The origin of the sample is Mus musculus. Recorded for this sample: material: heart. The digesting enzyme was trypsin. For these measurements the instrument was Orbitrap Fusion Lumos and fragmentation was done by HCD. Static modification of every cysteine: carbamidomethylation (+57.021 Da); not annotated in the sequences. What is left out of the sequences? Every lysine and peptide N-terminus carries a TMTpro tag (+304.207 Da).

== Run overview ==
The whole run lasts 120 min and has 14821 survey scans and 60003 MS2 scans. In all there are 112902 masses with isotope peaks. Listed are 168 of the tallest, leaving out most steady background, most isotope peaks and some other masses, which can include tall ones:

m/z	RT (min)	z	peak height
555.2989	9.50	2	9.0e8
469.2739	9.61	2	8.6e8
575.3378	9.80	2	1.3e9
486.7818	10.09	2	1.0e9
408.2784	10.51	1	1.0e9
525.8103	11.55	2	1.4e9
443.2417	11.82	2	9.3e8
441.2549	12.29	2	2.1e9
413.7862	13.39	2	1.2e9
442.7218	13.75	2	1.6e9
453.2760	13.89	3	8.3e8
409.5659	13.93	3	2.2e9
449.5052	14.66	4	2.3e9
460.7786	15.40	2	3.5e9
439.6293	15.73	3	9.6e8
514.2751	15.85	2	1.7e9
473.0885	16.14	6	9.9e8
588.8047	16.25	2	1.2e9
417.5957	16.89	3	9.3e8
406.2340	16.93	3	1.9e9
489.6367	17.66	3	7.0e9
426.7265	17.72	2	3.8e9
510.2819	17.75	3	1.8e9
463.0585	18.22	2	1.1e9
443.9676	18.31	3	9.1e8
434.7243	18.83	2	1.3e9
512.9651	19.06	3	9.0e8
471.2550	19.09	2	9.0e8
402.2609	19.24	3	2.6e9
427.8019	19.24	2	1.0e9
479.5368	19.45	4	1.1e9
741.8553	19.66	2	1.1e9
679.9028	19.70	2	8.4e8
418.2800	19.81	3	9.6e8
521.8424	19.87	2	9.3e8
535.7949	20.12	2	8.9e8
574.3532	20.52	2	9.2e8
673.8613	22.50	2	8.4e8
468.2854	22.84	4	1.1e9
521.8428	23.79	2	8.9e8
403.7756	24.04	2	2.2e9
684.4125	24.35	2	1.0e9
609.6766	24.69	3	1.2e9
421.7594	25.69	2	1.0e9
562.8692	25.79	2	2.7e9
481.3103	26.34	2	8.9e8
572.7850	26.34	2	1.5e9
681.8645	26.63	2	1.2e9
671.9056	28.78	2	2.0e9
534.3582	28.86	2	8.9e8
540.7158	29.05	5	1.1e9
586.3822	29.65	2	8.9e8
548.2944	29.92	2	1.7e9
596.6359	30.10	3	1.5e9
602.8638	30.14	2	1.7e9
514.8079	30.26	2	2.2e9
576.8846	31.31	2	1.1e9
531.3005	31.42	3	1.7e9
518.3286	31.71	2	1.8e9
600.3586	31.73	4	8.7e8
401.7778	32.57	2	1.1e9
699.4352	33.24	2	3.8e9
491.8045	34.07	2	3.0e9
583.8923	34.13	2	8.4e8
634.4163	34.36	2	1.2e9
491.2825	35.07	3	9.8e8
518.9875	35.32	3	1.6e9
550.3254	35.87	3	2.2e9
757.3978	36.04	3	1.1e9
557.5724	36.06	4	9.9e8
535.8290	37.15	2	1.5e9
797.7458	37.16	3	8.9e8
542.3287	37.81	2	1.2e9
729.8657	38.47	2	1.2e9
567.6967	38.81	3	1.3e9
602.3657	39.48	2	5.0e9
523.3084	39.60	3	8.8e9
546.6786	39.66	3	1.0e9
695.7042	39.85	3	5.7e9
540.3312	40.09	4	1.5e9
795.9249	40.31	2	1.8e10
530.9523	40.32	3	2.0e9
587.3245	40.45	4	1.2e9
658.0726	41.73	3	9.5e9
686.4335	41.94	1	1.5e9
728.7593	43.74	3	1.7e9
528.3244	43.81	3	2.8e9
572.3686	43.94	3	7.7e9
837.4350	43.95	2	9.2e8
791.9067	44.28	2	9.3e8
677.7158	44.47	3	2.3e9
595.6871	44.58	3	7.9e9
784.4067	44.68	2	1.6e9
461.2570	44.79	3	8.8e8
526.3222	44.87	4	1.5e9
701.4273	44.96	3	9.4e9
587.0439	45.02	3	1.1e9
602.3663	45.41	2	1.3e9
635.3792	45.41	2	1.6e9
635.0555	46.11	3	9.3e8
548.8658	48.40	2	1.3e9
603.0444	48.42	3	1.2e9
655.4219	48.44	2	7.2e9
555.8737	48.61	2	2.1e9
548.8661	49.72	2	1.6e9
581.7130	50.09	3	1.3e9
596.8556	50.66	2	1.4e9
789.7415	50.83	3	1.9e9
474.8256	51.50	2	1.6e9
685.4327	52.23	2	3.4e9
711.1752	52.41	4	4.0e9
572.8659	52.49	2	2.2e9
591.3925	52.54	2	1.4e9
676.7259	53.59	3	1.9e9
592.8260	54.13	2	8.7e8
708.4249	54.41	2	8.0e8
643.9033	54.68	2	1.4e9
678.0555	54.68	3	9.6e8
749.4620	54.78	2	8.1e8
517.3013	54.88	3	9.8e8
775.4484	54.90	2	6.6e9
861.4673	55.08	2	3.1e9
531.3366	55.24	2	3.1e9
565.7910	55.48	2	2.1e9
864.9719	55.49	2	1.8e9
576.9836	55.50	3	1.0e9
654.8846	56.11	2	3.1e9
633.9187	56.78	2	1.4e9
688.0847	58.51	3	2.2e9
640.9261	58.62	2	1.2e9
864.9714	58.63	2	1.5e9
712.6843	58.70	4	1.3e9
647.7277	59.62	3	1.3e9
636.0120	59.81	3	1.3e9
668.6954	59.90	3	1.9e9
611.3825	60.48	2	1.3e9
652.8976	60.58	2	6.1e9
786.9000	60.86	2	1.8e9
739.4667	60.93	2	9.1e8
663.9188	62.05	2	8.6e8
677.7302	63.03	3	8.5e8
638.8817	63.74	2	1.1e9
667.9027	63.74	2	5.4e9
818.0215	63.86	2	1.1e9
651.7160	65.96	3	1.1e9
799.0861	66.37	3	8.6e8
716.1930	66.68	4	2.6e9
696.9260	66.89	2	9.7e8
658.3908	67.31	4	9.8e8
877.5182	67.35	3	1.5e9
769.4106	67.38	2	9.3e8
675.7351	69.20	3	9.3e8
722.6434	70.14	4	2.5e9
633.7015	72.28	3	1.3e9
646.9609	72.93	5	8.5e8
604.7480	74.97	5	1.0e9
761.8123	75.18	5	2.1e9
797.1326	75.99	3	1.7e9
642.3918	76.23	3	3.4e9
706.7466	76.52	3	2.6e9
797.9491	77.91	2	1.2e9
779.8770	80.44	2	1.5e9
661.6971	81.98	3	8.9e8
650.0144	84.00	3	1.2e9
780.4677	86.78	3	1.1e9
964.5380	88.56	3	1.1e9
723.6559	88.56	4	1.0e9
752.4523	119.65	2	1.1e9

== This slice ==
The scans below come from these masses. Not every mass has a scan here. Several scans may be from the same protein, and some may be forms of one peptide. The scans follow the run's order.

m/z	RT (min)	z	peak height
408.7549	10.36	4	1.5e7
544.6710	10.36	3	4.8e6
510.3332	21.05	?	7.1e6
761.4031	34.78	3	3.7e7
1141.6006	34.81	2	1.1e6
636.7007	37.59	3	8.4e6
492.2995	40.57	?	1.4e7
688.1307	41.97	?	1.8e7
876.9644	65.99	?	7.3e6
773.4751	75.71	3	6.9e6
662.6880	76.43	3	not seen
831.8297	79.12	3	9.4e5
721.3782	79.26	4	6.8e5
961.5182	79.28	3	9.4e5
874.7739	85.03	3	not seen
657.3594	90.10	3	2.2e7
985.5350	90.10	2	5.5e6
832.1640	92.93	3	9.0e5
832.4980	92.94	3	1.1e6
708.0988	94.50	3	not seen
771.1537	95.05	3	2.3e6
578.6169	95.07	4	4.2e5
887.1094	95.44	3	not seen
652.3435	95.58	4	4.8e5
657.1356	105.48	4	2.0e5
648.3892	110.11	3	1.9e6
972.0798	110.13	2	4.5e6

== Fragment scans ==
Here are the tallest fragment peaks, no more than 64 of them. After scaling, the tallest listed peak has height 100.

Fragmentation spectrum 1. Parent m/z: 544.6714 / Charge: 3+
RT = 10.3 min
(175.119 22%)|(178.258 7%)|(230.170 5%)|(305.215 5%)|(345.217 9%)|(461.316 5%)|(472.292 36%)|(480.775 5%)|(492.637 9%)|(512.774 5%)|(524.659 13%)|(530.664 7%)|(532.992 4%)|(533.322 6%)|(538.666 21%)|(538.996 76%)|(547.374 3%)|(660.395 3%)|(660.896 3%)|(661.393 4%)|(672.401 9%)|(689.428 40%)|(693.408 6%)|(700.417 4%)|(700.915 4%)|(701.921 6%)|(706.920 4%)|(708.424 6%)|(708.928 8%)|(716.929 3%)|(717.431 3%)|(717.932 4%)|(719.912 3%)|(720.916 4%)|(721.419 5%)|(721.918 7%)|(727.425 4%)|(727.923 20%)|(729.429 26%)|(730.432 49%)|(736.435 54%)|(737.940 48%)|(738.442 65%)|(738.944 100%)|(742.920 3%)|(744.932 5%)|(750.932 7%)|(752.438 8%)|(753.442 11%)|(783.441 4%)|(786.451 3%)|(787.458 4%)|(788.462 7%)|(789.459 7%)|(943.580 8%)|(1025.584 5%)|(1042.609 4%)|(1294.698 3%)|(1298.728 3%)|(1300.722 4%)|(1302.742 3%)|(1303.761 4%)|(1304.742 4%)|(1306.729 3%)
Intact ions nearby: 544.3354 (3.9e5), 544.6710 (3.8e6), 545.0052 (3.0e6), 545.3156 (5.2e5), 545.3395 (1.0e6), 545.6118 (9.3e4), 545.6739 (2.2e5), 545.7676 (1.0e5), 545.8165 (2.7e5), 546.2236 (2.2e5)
Putative IDs:
1. RIDAQHKR, good
Protein: Propionyl-CoA carboxylase beta chain, mitochondrial (Pccb, Q99MN9)
Assigned peaks: 175.12 [y1], 305.22 [whole tag], 345.22 [b3 2+], 461.32 [b1], 472.29 [y5 2+], 538.67 [precursor-H2O 3+], 539.00 [precursor-NH3 3+], 672.40 [b3-NH3], 689.43 [b3], 943.58 [y5], 1025.58 [b6]

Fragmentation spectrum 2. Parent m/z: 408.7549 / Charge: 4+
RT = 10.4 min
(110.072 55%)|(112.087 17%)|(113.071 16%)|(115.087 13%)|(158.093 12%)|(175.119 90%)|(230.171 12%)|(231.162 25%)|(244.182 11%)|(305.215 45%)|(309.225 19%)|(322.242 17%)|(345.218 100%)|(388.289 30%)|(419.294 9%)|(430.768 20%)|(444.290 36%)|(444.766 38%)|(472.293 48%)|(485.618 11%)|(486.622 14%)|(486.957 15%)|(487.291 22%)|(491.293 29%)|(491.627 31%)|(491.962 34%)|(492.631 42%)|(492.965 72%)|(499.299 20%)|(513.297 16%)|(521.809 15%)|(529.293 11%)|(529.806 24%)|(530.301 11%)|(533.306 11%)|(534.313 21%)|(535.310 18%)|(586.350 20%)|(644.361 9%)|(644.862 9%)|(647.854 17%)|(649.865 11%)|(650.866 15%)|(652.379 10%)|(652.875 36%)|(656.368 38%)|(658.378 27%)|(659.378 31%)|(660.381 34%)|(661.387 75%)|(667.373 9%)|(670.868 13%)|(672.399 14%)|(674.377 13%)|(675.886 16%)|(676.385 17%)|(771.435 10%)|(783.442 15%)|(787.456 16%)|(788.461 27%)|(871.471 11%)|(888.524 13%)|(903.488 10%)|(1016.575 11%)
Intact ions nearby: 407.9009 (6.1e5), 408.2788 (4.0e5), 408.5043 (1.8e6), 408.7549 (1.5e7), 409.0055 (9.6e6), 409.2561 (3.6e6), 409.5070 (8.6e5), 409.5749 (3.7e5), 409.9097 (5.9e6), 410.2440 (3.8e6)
The same neutral mass as scan 1, in a different charge state and at about the same time. The peaks in common include scan 1's b3 2+, y1 and y5 2+.
Putative IDs:
1. RIDAQHKR, firm
Protein: Propionyl-CoA carboxylase beta chain, mitochondrial (Pccb, Q99MN9)
Assigned peaks: 110.07 [imm. H], 112.09 [imm. R-NH3], 158.09 [y1-NH3], 175.12 [y1], 231.16 [b1 2+], 305.22 [whole tag], 345.22 [b3 2+], 444.77 [b5 2+], 472.29 [y5 2+], 513.30 [b6 2+], 529.81 [y6 2+], 586.35 [y7 2+], 672.40 [b3-NH3], 888.52 [b5]

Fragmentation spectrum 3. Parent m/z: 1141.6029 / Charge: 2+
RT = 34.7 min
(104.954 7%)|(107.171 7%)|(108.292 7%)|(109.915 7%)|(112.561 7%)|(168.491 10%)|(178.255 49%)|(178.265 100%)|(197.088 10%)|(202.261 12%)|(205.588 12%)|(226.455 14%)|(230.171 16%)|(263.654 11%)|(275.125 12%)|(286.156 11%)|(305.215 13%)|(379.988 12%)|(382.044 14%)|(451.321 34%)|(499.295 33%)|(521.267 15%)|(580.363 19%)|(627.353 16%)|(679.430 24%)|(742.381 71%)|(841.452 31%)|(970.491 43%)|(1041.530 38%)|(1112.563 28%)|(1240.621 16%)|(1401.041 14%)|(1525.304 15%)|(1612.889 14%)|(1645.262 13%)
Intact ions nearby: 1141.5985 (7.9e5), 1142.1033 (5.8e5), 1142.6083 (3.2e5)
Putative IDs:
1. GHQDVEAAQAEYVEK, firm
Protein: Propionyl-CoA carboxylase beta chain, mitochondrial (Pccb, Q99MN9)
Assigned peaks: 305.22 [whole tag], 451.32 [y1], 499.30 [b2], 521.27 [b7 2+], 580.36 [y2], 627.35 [b3], 679.43 [y3], 742.38 [b4], 841.45 [b5], 970.49 [b6], 1041.53 [b7], 1112.56 [b8], 1240.62 [b9]

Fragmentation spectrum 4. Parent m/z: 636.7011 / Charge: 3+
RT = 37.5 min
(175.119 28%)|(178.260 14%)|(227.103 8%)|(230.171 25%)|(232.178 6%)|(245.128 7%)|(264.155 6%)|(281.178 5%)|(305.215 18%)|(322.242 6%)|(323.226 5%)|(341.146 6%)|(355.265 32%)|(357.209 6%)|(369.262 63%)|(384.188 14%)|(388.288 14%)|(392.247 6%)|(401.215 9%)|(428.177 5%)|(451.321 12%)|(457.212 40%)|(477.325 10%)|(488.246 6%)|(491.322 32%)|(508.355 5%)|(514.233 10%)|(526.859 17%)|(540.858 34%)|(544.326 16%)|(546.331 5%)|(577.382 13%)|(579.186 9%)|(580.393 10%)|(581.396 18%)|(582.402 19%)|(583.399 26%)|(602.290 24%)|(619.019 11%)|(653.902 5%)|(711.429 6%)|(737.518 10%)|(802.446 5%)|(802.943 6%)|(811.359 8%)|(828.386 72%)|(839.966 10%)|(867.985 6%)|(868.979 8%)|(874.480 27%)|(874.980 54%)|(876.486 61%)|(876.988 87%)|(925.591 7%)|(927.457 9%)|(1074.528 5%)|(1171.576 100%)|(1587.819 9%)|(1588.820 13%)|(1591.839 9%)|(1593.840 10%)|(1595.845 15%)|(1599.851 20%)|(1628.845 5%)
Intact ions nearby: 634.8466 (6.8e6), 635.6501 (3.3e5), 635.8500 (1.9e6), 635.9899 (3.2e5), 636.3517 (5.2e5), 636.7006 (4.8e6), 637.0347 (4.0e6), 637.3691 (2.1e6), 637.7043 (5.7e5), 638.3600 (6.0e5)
Putative IDs:
1. KPFVPENSPER, firm
Protein: Surfeit locus protein 1 (Surf1, P09925)
Assigned peaks: 175.12 [y1], 305.22 [whole tag], 341.15 [internal-PEN], 369.26 [b1 2+], 384.19 [y3-NH3], 401.22 [y3], 428.18 [internal-PENS], 488.25 [y4], 491.32 [b3 2+], 540.86 [b4 2+], 602.29 [y5], 653.90 [b6 2+], 737.52 [b1], 811.36 [y7-NH3], 828.39 [y7], 927.46 [y8], 1074.53 [y9], 1171.58 [y10]

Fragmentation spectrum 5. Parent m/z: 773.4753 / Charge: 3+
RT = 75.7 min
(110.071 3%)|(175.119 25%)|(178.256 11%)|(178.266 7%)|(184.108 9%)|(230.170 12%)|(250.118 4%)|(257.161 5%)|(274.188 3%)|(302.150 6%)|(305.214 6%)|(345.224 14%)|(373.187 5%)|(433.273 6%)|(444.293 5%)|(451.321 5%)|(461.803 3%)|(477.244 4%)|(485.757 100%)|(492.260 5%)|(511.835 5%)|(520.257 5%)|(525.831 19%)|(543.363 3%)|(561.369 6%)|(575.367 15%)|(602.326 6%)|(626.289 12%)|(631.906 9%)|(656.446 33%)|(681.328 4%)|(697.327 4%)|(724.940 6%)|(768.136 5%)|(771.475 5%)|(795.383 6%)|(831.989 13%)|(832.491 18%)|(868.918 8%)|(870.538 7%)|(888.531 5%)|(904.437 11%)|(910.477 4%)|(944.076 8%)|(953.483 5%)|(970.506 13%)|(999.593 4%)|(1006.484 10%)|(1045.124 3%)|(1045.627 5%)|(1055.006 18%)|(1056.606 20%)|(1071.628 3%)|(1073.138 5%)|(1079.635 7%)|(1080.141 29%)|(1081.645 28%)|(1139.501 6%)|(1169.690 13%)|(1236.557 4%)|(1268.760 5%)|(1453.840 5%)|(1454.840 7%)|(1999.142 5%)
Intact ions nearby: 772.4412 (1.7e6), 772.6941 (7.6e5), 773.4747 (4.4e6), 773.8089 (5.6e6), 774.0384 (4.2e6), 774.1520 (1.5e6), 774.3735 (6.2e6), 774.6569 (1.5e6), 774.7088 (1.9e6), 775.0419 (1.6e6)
Putative IDs:
1. QKGQVLGEVDLVGIVR, firm
Protein: Surfeit locus protein 1 (Surf1, P09925)
Assigned peaks: 175.12 [y1], 257.16 [y2-NH3], 274.19 [y2], 305.21 [whole tag], 433.27 [b1], 444.29 [y4], 461.80 [b3 2+], 525.83 [b4 2+], 543.36 [y5], 575.37 [b5 2+], 631.91 [b6 2+], 656.45 [y6], 724.94 [b8 2+], 771.48 [y7], 831.99 [b10 2+], 832.49 [b10 2+ isotope], 870.54 [y8], 888.53 [b11 2+], 999.59 [y9], 1056.61 [y10], 1169.69 [y11], 1268.76 [y12], 1453.84 [y14], 1454.84 [y14 isotope]

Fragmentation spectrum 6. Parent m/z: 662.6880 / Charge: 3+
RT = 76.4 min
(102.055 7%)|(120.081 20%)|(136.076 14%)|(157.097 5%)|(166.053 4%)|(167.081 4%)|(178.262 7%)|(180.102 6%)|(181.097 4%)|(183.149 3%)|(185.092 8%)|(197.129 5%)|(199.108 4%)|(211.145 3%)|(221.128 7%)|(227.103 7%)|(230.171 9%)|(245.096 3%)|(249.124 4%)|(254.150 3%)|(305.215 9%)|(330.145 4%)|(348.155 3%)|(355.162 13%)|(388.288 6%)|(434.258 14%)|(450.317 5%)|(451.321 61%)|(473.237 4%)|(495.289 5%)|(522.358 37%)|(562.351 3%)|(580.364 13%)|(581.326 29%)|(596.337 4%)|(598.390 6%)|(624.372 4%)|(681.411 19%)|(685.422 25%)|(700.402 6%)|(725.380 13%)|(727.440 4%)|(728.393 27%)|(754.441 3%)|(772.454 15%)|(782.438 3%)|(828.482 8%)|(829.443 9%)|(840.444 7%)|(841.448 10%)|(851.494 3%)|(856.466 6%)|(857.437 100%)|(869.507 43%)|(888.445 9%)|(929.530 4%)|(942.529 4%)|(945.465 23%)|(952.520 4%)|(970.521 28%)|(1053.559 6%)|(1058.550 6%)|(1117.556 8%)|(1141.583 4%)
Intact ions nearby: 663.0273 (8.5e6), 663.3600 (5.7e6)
Putative IDs:
1. EFFEIM[Oxidation]PSYAK, firm
Protein: Propionyl-CoA carboxylase beta chain, mitochondrial (Pccb, Q99MN9)
Assigned peaks: 102.06 [imm. E], 120.08 [imm. F], 136.08 [imm. Y], 157.10 [internal-PS-CO], 167.08 [internal-PS-H2O], 185.09 [internal-PS], 245.10 [internal-M[Oxidation]P], 305.22 [whole tag], 330.15 [internal-PSY-H2O], 348.16 [internal-PSY], 434.26 [b1], 451.32 [y1], 522.36 [y2], 581.33 [b2], 685.42 [y3], 700.40 [a3], 728.39 [b3], 754.44 [y4-H2O], 772.45 [y4], 829.44 [a4], 851.49 [y5-H2O], 857.44 [b4], 869.51 [y5], 942.53 [a5], 952.52 [b5-H2O], 970.52 [b5], 1053.56 [b6-CH4SO], 1117.56 [b6]

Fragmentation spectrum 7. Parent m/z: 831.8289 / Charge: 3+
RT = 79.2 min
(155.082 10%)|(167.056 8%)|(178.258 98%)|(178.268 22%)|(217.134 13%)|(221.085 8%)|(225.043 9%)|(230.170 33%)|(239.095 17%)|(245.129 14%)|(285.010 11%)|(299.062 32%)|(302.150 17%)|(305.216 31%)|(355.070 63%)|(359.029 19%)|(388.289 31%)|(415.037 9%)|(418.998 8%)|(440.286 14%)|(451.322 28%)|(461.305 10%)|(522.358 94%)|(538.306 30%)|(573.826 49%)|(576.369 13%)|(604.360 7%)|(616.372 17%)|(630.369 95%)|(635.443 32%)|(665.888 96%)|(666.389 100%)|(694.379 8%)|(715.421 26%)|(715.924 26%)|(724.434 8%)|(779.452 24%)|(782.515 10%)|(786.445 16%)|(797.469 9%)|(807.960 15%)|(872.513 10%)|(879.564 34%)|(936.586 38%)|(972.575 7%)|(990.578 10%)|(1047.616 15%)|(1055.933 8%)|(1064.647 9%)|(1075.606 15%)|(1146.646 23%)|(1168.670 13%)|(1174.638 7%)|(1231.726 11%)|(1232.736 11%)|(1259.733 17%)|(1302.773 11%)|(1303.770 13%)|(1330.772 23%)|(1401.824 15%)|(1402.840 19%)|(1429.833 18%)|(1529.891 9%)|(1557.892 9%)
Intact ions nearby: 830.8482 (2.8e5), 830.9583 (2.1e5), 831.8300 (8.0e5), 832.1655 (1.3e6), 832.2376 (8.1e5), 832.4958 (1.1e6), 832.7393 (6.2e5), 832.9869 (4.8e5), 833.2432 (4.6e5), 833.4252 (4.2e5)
Putative IDs:
1. GSRVEIEAIAVQGPFIKA, firm
Protein: 2-iminobutanoate/2-iminopropanoate deaminase (Rida, P52760)
Assigned peaks: 155.08 [internal-GP], 217.13 [internal-PF-CO], 245.13 [internal-PF], 302.15 [internal-GPF], 305.22 [whole tag], 440.29 [y5 2+], 522.36 [y2], 538.31 [b7 2+], 573.83 [b8 2+], 630.37 [b9 2+], 635.44 [y3], 665.89 [b10 2+], 666.39 [b10 2+ isotope], 715.42 [b11 2+], 715.92 [b11 2+ isotope], 779.45 [b12 2+], 782.52 [y4], 807.96 [b13 2+], 879.56 [y5], 936.59 [y6], 1047.62 [y7-NH3], 1064.65 [y7], 1075.61 [b7], 1146.65 [b8], 1259.73 [b9], 1302.77 [a10], 1303.77 [a10 isotope], 1330.77 [b10], 1429.83 [b11], 1529.89 [y12-H2O], 1557.89 [b12]

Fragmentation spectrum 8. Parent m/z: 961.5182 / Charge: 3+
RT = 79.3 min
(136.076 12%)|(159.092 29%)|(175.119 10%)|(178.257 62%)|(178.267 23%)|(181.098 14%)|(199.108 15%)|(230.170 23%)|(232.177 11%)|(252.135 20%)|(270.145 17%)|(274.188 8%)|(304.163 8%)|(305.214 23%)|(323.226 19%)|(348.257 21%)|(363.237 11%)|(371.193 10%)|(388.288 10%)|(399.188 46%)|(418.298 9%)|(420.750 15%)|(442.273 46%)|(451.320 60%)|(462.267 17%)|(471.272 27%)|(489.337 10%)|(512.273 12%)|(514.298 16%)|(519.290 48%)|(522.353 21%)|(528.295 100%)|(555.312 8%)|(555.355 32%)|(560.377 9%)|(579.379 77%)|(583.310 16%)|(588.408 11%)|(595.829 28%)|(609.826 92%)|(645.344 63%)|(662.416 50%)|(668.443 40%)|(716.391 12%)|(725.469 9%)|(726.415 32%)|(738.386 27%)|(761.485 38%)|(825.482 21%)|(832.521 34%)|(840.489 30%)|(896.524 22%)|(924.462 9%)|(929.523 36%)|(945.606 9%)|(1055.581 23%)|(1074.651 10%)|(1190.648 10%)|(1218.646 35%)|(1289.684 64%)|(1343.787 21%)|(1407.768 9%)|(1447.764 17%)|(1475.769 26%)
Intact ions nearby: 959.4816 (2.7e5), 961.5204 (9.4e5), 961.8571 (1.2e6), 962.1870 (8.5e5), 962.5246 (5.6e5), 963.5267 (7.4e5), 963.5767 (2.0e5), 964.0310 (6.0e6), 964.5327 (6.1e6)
Putative IDs:
1. HLLGDTNYAWPTAEIAVM[Oxidation]GAK, firm
Protein: Propionyl-CoA carboxylase beta chain, mitochondrial (Pccb, Q99MN9)
Assigned peaks: 136.08 [imm. Y], 159.09 [imm. W], 181.10 [internal-PT-H2O], 199.11 [internal-PT], 252.14 [internal-PTA-H2O], 270.15 [internal-PTA], 305.21 [whole tag], 363.24 [b4 2+], 399.19 [internal-PTAE], 420.75 [b5 2+], 442.27 [b1], 451.32 [y1], 462.27 [b6-H2O 2+], 471.27 [b6 2+], 512.27 [internal-PTAEI], 519.29 [b7-H2O 2+], 522.35 [y2], 528.30 [b7 2+], 555.36 [b2], 579.38 [y3], 583.31 [internal-PTAEIA], 609.83 [b8 2+], 645.34 [b9 2+], 662.42 [y4-CH4SO], 668.44 [b3], 725.47 [b4], 726.42 [y4], 738.39 [b10 2+], 761.49 [y5-CH4SO], 825.48 [y5], 832.52 [y6-CH4SO], 840.49 [b5], 896.52 [y6], 945.61 [y7-CH4SO], 1055.58 [b7], 1074.65 [y8-CH4SO], 1190.65 [a8], 1218.65 [b8], 1289.68 [b9], 1343.79 [y11-CH4SO], 1447.76 [a10], 1475.77 [b10]

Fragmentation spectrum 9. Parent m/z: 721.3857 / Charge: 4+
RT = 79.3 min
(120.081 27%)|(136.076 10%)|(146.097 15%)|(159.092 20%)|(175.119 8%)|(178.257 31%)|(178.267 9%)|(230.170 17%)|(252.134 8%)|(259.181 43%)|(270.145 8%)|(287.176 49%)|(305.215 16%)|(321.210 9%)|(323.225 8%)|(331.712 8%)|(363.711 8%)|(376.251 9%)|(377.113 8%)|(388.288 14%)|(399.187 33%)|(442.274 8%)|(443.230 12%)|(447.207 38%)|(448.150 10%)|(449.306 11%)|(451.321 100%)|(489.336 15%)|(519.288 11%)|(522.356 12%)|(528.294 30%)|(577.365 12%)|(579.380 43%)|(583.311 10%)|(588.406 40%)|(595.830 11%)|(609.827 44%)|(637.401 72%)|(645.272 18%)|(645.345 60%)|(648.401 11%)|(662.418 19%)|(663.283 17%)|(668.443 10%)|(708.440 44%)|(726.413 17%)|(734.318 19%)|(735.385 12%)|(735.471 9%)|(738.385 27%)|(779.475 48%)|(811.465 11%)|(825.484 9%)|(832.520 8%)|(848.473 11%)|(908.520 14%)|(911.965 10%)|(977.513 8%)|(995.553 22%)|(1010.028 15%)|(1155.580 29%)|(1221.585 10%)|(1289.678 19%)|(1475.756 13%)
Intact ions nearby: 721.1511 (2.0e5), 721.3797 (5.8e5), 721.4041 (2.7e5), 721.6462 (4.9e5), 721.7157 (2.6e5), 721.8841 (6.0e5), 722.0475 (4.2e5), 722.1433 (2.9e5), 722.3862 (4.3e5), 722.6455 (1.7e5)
Same neutral mass as scan 8, at another charge and at about the same time. The peaks in common include scan 8's b9 2+, b10, b10 2+, y1, y2, y3, y4 and y5.
Putative IDs:
1. HLLGDTNYAWPTAEIAVM[Oxidation]GAK, good
Protein: Propionyl-CoA carboxylase beta chain, mitochondrial (Pccb, Q99MN9)
Assigned peaks: 136.08 [imm. Y], 159.09 [imm. W], 252.13 [internal-PTA-H2O], 270.15 [internal-PTA], 305.22 [whole tag], 331.71 [y4-CH4SO 2+], 363.71 [y4 2+], 399.19 [internal-PTAE], 442.27 [b1], 451.32 [y1], 519.29 [b7-H2O 2+], 522.36 [y2], 528.29 [b7 2+], 579.38 [y3], 583.31 [internal-PTAEIA], 609.83 [b8 2+], 645.35 [b9 2+], 662.42 [y4-CH4SO], 668.44 [b3], 726.41 [y4], 738.39 [b10 2+], 825.48 [y5], 832.52 [y6-CH4SO], 1289.68 [b9], 1475.76 [b10]

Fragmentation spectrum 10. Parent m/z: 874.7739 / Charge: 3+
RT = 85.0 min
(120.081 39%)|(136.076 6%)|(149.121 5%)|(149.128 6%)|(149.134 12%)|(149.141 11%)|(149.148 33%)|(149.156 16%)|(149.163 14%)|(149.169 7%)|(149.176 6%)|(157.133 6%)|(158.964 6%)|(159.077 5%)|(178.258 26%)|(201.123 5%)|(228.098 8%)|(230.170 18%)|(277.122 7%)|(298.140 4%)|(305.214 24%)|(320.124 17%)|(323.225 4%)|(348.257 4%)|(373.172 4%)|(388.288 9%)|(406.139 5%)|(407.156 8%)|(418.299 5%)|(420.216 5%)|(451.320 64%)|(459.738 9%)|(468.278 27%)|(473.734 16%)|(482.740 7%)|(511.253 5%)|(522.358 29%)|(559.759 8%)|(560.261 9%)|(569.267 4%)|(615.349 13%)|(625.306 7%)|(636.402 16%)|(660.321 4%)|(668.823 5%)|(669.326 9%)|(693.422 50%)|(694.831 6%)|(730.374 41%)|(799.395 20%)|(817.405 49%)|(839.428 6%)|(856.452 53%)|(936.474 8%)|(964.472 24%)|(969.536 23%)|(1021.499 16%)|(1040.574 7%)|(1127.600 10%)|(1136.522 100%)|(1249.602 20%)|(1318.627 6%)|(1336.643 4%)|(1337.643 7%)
Putative IDs: no peptide assigned

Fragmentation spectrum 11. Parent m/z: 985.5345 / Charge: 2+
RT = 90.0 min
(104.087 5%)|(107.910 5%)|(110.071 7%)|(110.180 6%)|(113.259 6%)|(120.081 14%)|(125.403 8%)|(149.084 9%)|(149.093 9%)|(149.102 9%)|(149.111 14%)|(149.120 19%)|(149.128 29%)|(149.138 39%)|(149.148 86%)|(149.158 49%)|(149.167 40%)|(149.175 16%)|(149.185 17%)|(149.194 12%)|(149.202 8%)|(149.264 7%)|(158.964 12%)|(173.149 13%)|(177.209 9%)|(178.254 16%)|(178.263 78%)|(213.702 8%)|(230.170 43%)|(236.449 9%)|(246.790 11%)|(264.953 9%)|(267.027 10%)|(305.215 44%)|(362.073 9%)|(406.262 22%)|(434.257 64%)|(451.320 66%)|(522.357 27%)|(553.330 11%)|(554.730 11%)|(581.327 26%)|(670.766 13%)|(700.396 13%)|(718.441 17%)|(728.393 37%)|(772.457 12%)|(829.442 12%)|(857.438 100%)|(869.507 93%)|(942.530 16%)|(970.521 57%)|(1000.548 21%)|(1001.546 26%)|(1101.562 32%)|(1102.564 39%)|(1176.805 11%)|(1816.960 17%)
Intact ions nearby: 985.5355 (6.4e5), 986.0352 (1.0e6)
Compared with scan 6, the neutral mass is about 15.99 Da lighter. Recurring here: scan 6's b2, b3, b4, b5, y1, y2, y4 and y5. Moved by the same mass: that scan's b6 to 1101.56.
Putative IDs:
1. EFFEIMPSYAK, firm
Protein: Propionyl-CoA carboxylase beta chain, mitochondrial (Pccb, Q99MN9)
Assigned peaks: 120.08 [imm. F], 305.22 [whole tag], 406.26 [a1], 434.26 [b1], 451.32 [y1], 522.36 [y2], 553.33 [a2], 581.33 [b2], 700.40 [a3], 728.39 [b3], 772.46 [y4], 829.44 [a4], 857.44 [b4], 869.51 [y5], 942.53 [a5], 970.52 [b5], 1000.55 [y6], 1001.55 [y6 isotope], 1101.56 [b6], 1102.56 [b6 isotope]

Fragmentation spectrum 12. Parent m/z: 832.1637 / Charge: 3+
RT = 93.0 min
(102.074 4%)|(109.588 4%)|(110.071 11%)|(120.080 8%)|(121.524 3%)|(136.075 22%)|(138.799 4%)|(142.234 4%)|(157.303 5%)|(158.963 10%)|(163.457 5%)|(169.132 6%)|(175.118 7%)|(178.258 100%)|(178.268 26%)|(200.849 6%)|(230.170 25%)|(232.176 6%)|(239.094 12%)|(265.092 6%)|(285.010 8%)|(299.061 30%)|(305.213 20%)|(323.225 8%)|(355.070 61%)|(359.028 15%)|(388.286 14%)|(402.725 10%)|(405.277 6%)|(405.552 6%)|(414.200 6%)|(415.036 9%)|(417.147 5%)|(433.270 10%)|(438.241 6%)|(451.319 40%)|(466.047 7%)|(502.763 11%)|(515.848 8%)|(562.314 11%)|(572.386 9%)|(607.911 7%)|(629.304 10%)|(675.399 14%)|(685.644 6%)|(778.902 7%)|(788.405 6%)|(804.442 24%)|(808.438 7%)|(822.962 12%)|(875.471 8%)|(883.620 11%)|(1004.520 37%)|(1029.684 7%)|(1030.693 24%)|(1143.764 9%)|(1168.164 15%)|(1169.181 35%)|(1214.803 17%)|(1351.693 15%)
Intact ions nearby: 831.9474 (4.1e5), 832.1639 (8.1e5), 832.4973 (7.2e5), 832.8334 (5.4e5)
Putative IDs:
1. QELEAEYLAIFKK, firm
Protein: Sorting nexin-6 (Snx6, Q6P8X1) (or a close relative)
Assigned peaks: 120.08 [imm. F], 136.08 [imm. Y], 305.21 [whole tag], 405.28 [a1], 433.27 [b1], 451.32 [y1], 515.85 [y3 2+], 562.31 [b2], 572.39 [y4 2+], 607.91 [y5 2+], 675.40 [b3], 804.44 [b4], 875.47 [b5], 883.62 [y2], 1004.52 [b6], 1030.69 [y3], 1143.76 [y4], 1214.80 [y5], 1351.69 [b9]

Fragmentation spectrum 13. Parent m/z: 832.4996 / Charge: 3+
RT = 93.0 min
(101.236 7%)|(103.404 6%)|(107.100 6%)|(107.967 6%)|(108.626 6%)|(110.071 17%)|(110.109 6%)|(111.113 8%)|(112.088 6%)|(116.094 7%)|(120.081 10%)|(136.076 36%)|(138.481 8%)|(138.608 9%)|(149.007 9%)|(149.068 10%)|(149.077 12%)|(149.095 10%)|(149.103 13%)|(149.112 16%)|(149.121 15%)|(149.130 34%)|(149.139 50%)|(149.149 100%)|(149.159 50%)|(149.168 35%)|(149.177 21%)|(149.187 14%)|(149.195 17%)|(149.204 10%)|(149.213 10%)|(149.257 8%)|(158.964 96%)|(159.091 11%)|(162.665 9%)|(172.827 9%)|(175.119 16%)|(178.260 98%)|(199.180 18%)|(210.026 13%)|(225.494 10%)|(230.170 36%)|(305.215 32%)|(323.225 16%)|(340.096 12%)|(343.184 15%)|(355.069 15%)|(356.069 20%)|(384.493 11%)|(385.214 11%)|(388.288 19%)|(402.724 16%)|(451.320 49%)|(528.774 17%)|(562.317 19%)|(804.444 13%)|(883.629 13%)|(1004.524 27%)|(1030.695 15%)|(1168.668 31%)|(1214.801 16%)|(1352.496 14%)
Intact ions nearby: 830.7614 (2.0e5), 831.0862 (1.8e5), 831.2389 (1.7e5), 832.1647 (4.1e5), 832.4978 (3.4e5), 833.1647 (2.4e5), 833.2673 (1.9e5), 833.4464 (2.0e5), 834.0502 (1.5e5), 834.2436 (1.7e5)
Putative IDs:
1. QELEAEYLAIFKK selected as M+1, good
Protein: Sorting nexin-6 (Snx6, Q6P8X1) (or a close relative)
Assigned peaks: 120.08 [imm. F], 136.08 [imm. Y], 305.22 [whole tag], 451.32 [y1], 562.32 [b2], 804.44 [b4], 883.63 [y2], 1004.52 [b6], 1030.70 [y3]

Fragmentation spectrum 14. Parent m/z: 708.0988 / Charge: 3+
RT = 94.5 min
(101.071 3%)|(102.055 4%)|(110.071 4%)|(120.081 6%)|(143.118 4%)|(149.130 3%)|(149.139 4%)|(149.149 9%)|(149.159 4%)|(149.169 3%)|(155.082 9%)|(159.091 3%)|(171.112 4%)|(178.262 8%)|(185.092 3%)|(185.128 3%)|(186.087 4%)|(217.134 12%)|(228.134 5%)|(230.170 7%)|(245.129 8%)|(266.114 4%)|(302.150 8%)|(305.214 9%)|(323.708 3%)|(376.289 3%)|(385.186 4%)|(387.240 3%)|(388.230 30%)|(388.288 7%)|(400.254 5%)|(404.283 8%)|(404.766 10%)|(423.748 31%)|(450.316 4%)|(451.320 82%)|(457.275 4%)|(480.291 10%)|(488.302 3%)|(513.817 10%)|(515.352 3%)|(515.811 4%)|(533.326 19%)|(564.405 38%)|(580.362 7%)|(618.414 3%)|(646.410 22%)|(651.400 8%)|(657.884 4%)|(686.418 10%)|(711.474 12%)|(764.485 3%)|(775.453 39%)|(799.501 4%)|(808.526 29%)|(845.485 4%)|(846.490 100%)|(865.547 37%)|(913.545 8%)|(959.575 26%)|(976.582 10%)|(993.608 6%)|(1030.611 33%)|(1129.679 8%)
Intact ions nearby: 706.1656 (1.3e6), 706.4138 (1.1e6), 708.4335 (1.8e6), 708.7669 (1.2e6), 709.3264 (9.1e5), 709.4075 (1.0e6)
Putative IDs:
1. VEIEAIAVQGPFIK, firm
Protein: 2-iminobutanoate/2-iminopropanoate deaminase (Rida, P52760)
Assigned peaks: 101.07 [imm. Q], 102.06 [imm. E], 120.08 [imm. F], 143.12 [internal-AV-CO], 155.08 [internal-GP], 171.11 [internal-AV], 185.13 [internal-AI], 186.09 [internal-QG], 217.13 [internal-PF-CO], 228.13 [internal-VQ], 245.13 [internal-PF], 302.15 [internal-GPF], 305.21 [whole tag], 376.29 [a1], 404.28 [b1], 404.77 [y4 2+], 451.32 [y1], 533.33 [b2], 564.41 [y2], 618.41 [a3], 646.41 [b3], 711.47 [y3], 775.45 [b4], 808.53 [y4], 846.49 [b5], 865.55 [y5], 959.58 [b6], 976.58 [y6-NH3], 993.61 [y6], 1030.61 [b7], 1129.68 [b8]

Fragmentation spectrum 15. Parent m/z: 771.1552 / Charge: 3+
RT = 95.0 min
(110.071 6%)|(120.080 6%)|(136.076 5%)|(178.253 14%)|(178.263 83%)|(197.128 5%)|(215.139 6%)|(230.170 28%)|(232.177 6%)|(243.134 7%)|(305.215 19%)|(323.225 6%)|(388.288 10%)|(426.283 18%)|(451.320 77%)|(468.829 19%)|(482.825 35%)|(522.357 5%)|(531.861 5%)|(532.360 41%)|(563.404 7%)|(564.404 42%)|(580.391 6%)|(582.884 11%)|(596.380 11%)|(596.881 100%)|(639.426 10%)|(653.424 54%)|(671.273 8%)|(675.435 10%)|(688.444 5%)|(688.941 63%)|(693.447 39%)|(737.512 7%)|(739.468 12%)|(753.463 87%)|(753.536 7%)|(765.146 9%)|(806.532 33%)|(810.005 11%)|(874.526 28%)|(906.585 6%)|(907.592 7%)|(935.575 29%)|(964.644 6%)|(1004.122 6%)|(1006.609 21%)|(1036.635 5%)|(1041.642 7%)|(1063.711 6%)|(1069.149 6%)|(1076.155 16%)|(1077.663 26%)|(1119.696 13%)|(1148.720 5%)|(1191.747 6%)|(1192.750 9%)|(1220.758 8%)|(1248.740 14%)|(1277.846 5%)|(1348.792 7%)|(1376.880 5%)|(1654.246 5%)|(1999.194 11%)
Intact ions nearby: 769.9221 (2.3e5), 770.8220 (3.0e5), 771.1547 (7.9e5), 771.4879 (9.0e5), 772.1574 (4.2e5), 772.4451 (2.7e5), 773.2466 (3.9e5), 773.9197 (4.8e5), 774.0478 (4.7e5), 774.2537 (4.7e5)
Putative IDs:
1. KNLVELAELELK, firm
Protein: Sorting nexin-6 (Snx6, Q6P8X1)
Assigned peaks: 215.14 [internal-EL-CO], 243.13 [internal-EL], 305.22 [whole tag], 426.28 [b2 2+], 451.32 [y1], 482.83 [b3 2+], 532.36 [b4 2+], 564.40 [y2], 596.88 [b5 2+], 653.42 [b6 2+], 675.44 [y3-H2O], 688.94 [b7 2+], 693.45 [y3], 737.51 [b1], 753.46 [b8 2+], 765.15 [precursor-H2O 3+], 806.53 [y4], 810.01 [b9 2+], 874.53 [b10 2+], 935.58 [y5], 964.64 [b3], 1006.61 [y6], 1063.71 [b4], 1119.70 [y7], 1192.75 [b5], 1248.74 [y8], 1376.88 [b7]

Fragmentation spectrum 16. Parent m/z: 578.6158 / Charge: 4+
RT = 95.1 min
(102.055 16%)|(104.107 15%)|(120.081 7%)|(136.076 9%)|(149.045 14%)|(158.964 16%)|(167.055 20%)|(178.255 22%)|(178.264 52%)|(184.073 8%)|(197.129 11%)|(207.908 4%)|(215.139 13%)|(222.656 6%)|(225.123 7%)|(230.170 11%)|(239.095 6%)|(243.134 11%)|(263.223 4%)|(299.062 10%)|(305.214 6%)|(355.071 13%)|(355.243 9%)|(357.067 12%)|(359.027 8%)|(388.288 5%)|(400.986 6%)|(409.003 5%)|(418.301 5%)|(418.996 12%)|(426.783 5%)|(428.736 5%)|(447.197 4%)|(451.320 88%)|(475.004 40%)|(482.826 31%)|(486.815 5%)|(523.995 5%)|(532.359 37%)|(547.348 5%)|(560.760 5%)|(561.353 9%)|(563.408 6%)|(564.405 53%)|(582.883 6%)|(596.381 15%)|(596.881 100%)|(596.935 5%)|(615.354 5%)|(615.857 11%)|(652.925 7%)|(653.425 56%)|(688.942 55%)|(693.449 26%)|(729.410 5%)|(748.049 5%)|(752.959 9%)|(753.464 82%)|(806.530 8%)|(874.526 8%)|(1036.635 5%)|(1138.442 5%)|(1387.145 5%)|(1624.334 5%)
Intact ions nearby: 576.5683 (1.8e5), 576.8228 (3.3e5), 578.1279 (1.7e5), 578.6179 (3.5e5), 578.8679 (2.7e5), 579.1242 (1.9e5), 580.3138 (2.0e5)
Same neutral mass as scan 15, in a different charge state and at about the same time. Recurring here: that scan's b6 2+, b7 2+, b8 2+, b10 2+, y1, y2, y3 and y4.
Putative IDs:
1. KNLVELAELELK, firm
Protein: Sorting nexin-6 (Snx6, Q6P8X1)
Assigned peaks: 102.06 [imm. E], 215.14 [internal-EL-CO], 225.12 [internal-EL-H2O], 243.13 [internal-EL], 305.21 [whole tag], 451.32 [y1], 482.83 [b3 2+], 532.36 [b4 2+], 564.41 [y2], 596.88 [b5 2+], 653.43 [b6 2+], 688.94 [b7 2+], 693.45 [y3], 753.46 [b8 2+], 806.53 [y4], 874.53 [b10 2+]

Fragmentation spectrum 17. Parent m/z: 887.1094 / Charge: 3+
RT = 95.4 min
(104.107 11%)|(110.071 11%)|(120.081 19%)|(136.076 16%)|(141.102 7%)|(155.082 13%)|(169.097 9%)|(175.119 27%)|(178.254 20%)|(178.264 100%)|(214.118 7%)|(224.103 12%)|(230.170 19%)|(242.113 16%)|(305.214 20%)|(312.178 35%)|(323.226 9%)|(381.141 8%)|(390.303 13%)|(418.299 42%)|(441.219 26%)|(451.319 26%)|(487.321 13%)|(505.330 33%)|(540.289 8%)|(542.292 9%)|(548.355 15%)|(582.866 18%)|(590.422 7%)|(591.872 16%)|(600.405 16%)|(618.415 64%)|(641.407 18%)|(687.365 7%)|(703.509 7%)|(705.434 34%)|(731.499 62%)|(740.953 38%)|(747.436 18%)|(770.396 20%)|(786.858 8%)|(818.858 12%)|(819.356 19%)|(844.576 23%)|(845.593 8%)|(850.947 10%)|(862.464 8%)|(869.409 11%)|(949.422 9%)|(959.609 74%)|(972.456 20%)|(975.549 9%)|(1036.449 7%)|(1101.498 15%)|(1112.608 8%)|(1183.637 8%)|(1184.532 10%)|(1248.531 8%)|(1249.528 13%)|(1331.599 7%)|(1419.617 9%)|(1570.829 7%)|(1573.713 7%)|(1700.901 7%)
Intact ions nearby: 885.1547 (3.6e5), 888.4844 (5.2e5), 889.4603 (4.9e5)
Putative IDs:
1. ISLLLDPGSFM[Oxidation]ESDM[Oxidation]FVEHR, firm
Protein: Propionyl-CoA carboxylase beta chain, mitochondrial (Pccb, Q99MN9)
Assigned peaks: 110.07 [imm. H], 120.08 [imm. F], 155.08 [internal-PG], 175.12 [y1], 224.10 [internal-PGS-H2O], 242.11 [internal-PGS], 305.21 [whole tag], 312.18 [y2], 390.30 [a1], 418.30 [b1], 441.22 [y3], 487.32 [b2-H2O], 505.33 [b2], 540.29 [y4], 590.42 [a3], 600.41 [b3-H2O], 618.42 [b3], 731.50 [b4], 770.40 [y6-CH4SO], 844.58 [b5], 949.42 [y7], 959.61 [b6], 972.46 [y8-CH4SO], 1036.45 [y8], 1101.50 [y9-CH4SO], 1248.53 [y10-CH4SO]

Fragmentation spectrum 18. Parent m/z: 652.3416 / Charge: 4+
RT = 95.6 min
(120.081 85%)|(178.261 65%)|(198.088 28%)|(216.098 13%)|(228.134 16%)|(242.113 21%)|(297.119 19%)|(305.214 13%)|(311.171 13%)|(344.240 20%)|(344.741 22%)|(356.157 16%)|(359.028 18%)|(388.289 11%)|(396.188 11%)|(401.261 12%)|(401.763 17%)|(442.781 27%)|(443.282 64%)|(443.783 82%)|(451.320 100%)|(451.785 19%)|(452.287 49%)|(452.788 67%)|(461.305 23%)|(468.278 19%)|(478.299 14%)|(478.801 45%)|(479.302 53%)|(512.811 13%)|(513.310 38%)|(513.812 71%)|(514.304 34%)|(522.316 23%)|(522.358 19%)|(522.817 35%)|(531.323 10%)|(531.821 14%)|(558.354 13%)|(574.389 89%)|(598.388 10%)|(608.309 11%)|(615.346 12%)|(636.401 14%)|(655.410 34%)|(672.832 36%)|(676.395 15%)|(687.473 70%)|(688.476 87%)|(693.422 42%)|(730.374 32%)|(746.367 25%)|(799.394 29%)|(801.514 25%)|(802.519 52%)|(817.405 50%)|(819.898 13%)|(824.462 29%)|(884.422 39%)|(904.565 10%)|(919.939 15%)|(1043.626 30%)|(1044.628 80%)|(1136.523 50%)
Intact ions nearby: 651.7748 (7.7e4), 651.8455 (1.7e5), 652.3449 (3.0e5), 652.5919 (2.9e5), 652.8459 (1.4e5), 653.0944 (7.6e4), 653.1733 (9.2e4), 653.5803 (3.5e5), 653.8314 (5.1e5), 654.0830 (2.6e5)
Putative IDs:
1. INCLEGSHEFFEAIGFK, good
Protein: UBX domain-containing protein 6 (Ubxn6, Q99PL6)
Assigned peaks: 120.08 [imm. F], 305.21 [whole tag], 451.32 [y1], 598.39 [y2], 608.31 [b8 2+], 655.41 [y3], 672.83 [b9 2+], 746.37 [b10 2+], 819.90 [b11 2+], 884.42 [b12 2+], 919.94 [b13 2+]
Another precursor seems to contribute: YFDSFGDLSSASAIM[Oxidation]GNAK, 4+, precursor 652.08. Ions: 522.36 [y2], 615.35 [b2], 636.40 [y3], 693.42 [y4], 730.37 [b3], 817.41 [b4], 1136.52 [b7]

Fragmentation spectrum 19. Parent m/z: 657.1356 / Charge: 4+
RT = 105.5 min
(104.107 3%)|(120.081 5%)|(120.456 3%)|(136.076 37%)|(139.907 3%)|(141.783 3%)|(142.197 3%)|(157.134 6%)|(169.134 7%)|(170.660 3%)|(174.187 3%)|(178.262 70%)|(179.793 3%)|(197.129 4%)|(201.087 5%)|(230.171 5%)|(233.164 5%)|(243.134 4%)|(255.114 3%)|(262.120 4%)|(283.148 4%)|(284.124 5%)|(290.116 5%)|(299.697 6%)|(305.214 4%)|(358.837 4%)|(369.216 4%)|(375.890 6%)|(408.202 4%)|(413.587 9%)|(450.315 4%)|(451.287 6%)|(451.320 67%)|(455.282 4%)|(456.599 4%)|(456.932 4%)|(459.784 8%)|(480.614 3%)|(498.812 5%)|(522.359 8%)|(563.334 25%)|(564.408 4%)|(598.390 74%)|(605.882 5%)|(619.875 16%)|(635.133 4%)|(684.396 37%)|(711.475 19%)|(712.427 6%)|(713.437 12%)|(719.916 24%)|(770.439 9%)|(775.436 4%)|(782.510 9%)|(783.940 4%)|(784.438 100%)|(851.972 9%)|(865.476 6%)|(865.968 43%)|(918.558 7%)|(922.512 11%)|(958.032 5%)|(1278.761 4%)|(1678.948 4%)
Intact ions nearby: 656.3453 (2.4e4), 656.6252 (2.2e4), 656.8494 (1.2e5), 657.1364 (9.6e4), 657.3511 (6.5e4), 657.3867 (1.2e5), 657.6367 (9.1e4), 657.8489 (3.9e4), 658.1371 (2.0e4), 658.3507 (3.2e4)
Putative IDs:
1. MKQELEAEYLAIFK, firm
Protein: Sorting nexin-6 (Snx6, Q6P8X1) (or a close relative)
Assigned peaks: 120.08 [imm. F], 136.08 [imm. Y], 201.09 [internal-EA], 243.13 [internal-EL], 299.70 [y2 2+], 305.21 [whole tag], 451.32 [y1], 498.81 [b3 2+], 563.33 [b4 2+], 598.39 [y2], 619.88 [b5 2+], 684.40 [b6 2+], 711.48 [y3], 719.92 [b7 2+], 775.44 [b8-H2O 2+], 782.51 [y4], 784.44 [b8 2+], 865.97 [b9 2+], 922.51 [b10 2+], 958.03 [b11 2+]

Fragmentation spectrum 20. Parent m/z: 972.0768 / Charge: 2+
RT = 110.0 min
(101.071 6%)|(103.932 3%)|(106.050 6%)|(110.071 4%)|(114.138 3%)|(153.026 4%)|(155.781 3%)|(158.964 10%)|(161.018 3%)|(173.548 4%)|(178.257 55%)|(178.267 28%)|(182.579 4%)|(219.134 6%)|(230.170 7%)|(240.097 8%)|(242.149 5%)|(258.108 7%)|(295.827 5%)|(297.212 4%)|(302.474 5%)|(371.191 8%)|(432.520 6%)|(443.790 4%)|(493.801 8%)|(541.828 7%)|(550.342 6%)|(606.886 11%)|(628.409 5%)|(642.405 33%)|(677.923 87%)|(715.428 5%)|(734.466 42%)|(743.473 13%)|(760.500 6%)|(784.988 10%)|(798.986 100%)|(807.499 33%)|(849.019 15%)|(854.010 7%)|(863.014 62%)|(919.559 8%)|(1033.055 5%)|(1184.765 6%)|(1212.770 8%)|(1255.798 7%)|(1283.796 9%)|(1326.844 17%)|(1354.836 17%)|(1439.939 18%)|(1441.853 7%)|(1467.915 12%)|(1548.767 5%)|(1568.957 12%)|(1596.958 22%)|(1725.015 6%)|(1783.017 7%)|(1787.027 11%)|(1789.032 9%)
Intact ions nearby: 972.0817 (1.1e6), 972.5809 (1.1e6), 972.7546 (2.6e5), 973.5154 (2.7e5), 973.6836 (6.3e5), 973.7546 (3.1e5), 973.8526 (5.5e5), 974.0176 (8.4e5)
Putative IDs:
1. SVLRPELLAAIEQLS, firm
Protein: UBX domain-containing protein 6 (Ubxn6, Q99PL6)
Assigned peaks: 101.07 [imm. Q], 106.05 [y1], 219.13 [y2], 240.10 [internal-EQ-H2O], 242.15 [internal-QL], 258.11 [internal-EQ], 371.19 [internal-IEQ], 541.83 [b7-NH3 2+], 550.34 [b7 2+], 606.89 [b8 2+], 642.41 [b9 2+], 677.92 [b10 2+], 734.47 [b11 2+], 743.47 [b4-NH3], 760.50 [b4], 798.99 [b12 2+], 854.01 [b13-H2O 2+], 863.01 [b13 2+], 919.56 [b14 2+], 1184.77 [a8], 1212.77 [b8], 1255.80 [a9], 1283.80 [b9], 1326.84 [a10], 1354.84 [b10], 1467.92 [b11], 1596.96 [b12], 1725.02 [b13]

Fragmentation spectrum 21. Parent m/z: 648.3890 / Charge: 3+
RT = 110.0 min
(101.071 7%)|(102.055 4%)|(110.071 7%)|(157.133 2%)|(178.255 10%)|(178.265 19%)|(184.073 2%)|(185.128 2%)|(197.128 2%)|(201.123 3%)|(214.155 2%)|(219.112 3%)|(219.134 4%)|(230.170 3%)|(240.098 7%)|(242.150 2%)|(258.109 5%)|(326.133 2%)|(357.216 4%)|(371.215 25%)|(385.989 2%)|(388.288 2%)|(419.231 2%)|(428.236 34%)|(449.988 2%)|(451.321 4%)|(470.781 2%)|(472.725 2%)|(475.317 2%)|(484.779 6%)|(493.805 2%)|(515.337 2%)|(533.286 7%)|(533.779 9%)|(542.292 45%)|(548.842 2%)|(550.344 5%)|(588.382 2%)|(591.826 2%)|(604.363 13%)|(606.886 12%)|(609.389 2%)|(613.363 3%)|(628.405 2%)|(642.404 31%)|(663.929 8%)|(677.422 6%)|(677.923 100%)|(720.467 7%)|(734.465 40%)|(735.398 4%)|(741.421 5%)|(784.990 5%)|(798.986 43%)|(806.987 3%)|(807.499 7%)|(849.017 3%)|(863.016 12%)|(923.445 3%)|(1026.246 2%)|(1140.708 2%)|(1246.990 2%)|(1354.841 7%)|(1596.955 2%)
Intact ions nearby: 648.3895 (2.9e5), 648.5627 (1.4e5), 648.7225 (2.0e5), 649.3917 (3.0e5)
The same neutral mass as scan 20, in a different charge state and at about the same time. Recurring here: scan 20's b9 2+, b10, b10 2+, b11 2+, b12, b12 2+, b13 2+ and y2.
Putative IDs:
1. SVLRPELLAAIEQLS, firm
Protein: UBX domain-containing protein 6 (Ubxn6, Q99PL6)
Assigned peaks: 101.07 [imm. Q], 102.06 [imm. E], 157.13 [internal-LA-CO], 185.13 [internal-LA], 201.12 [y2-H2O], 214.16 [internal-QL-CO], 219.13 [y2], 240.10 [internal-EQ-H2O], 242.15 [internal-QL], 258.11 [internal-EQ], 493.81 [b6 2+], 550.34 [b7 2+], 606.89 [b8 2+], 642.40 [b9 2+], 677.92 [b10 2+], 734.47 [b11 2+], 798.99 [b12 2+], 863.02 [b13 2+], 1354.84 [b10], 1596.96 [b12]

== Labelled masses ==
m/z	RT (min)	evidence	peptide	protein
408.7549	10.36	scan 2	RIDAQHKR	Pccb
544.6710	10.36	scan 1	RIDAQHKR	Pccb
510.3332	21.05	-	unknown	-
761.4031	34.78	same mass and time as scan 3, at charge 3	GHQDVEAAQAEYVEK	Pccb
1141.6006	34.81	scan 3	GHQDVEAAQAEYVEK	Pccb
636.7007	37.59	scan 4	KPFVPENSPER	Surf1
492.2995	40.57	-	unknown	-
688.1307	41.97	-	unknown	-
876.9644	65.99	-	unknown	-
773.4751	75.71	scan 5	QKGQVLGEVDLVGIVR	Surf1
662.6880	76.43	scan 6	EFFEIM[Oxidation]PSYAK	Pccb
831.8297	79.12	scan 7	GSRVEIEAIAVQGPFIKA	Rida
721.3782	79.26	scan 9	HLLGDTNYAWPTAEIAVM[Oxidation]GAK	Pccb
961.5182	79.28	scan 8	HLLGDTNYAWPTAEIAVM[Oxidation]GAK	Pccb
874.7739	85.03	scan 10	unknown	-
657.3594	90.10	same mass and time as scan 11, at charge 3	EFFEIMPSYAK	Pccb
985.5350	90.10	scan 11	EFFEIMPSYAK	Pccb
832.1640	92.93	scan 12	QELEAEYLAIFKK	Snx6 (or a close relative)
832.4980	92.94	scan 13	QELEAEYLAIFKK selected as M+1	Snx6 (or a close relative)
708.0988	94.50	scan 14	VEIEAIAVQGPFIK	Rida
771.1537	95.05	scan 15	KNLVELAELELK	Snx6
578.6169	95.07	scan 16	KNLVELAELELK	Snx6
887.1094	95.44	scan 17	ISLLLDPGSFM[Oxidation]ESDM[Oxidation]FVEHR	Pccb
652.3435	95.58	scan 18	INCLEGSHEFFEAIGFK	Ubxn6
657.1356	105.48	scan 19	MKQELEAEYLAIFK	Snx6 (or a close relative)
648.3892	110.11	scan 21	SVLRPELLAAIEQLS	Ubxn6
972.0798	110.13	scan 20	SVLRPELLAAIEQLS	Ubxn6

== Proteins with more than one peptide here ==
- Scans 1, 2, 3, 6, 8, 9, 11 and 17: 5 peptides of Propionyl-CoA carboxylase beta chain, mitochondrial (Pccb, Q99MN9). These scans cover residues 56-63, 72-91, 330-340, 448-468 and 477-491 of its 541 residues.
- Scans 4 and 5: 2 peptides of Surfeit locus protein 1 (Surf1, P09925). These scans cover residues 199-214 and 220-230 of its 306 residues.
- Scans 7 and 14: 2 peptides of 2-iminobutanoate/2-iminopropanoate deaminase (Rida, P52760). These scans cover residues 118-135 of its 135 residues.
- Scans 12, 13, 15, 16 and 19: 3 peptides of Sorting nexin-6 (Snx6, Q6P8X1). These scans cover residues 125-139 and 375-386 of its 406 residues. 2 of the peptides could also come from a close relative.
- Scans 18, 20 and 21: 2 peptides of UBX domain-containing protein 6 (Ubxn6, Q99PL6). These scans cover residues 208-224 and 428-442 of its 442 residues.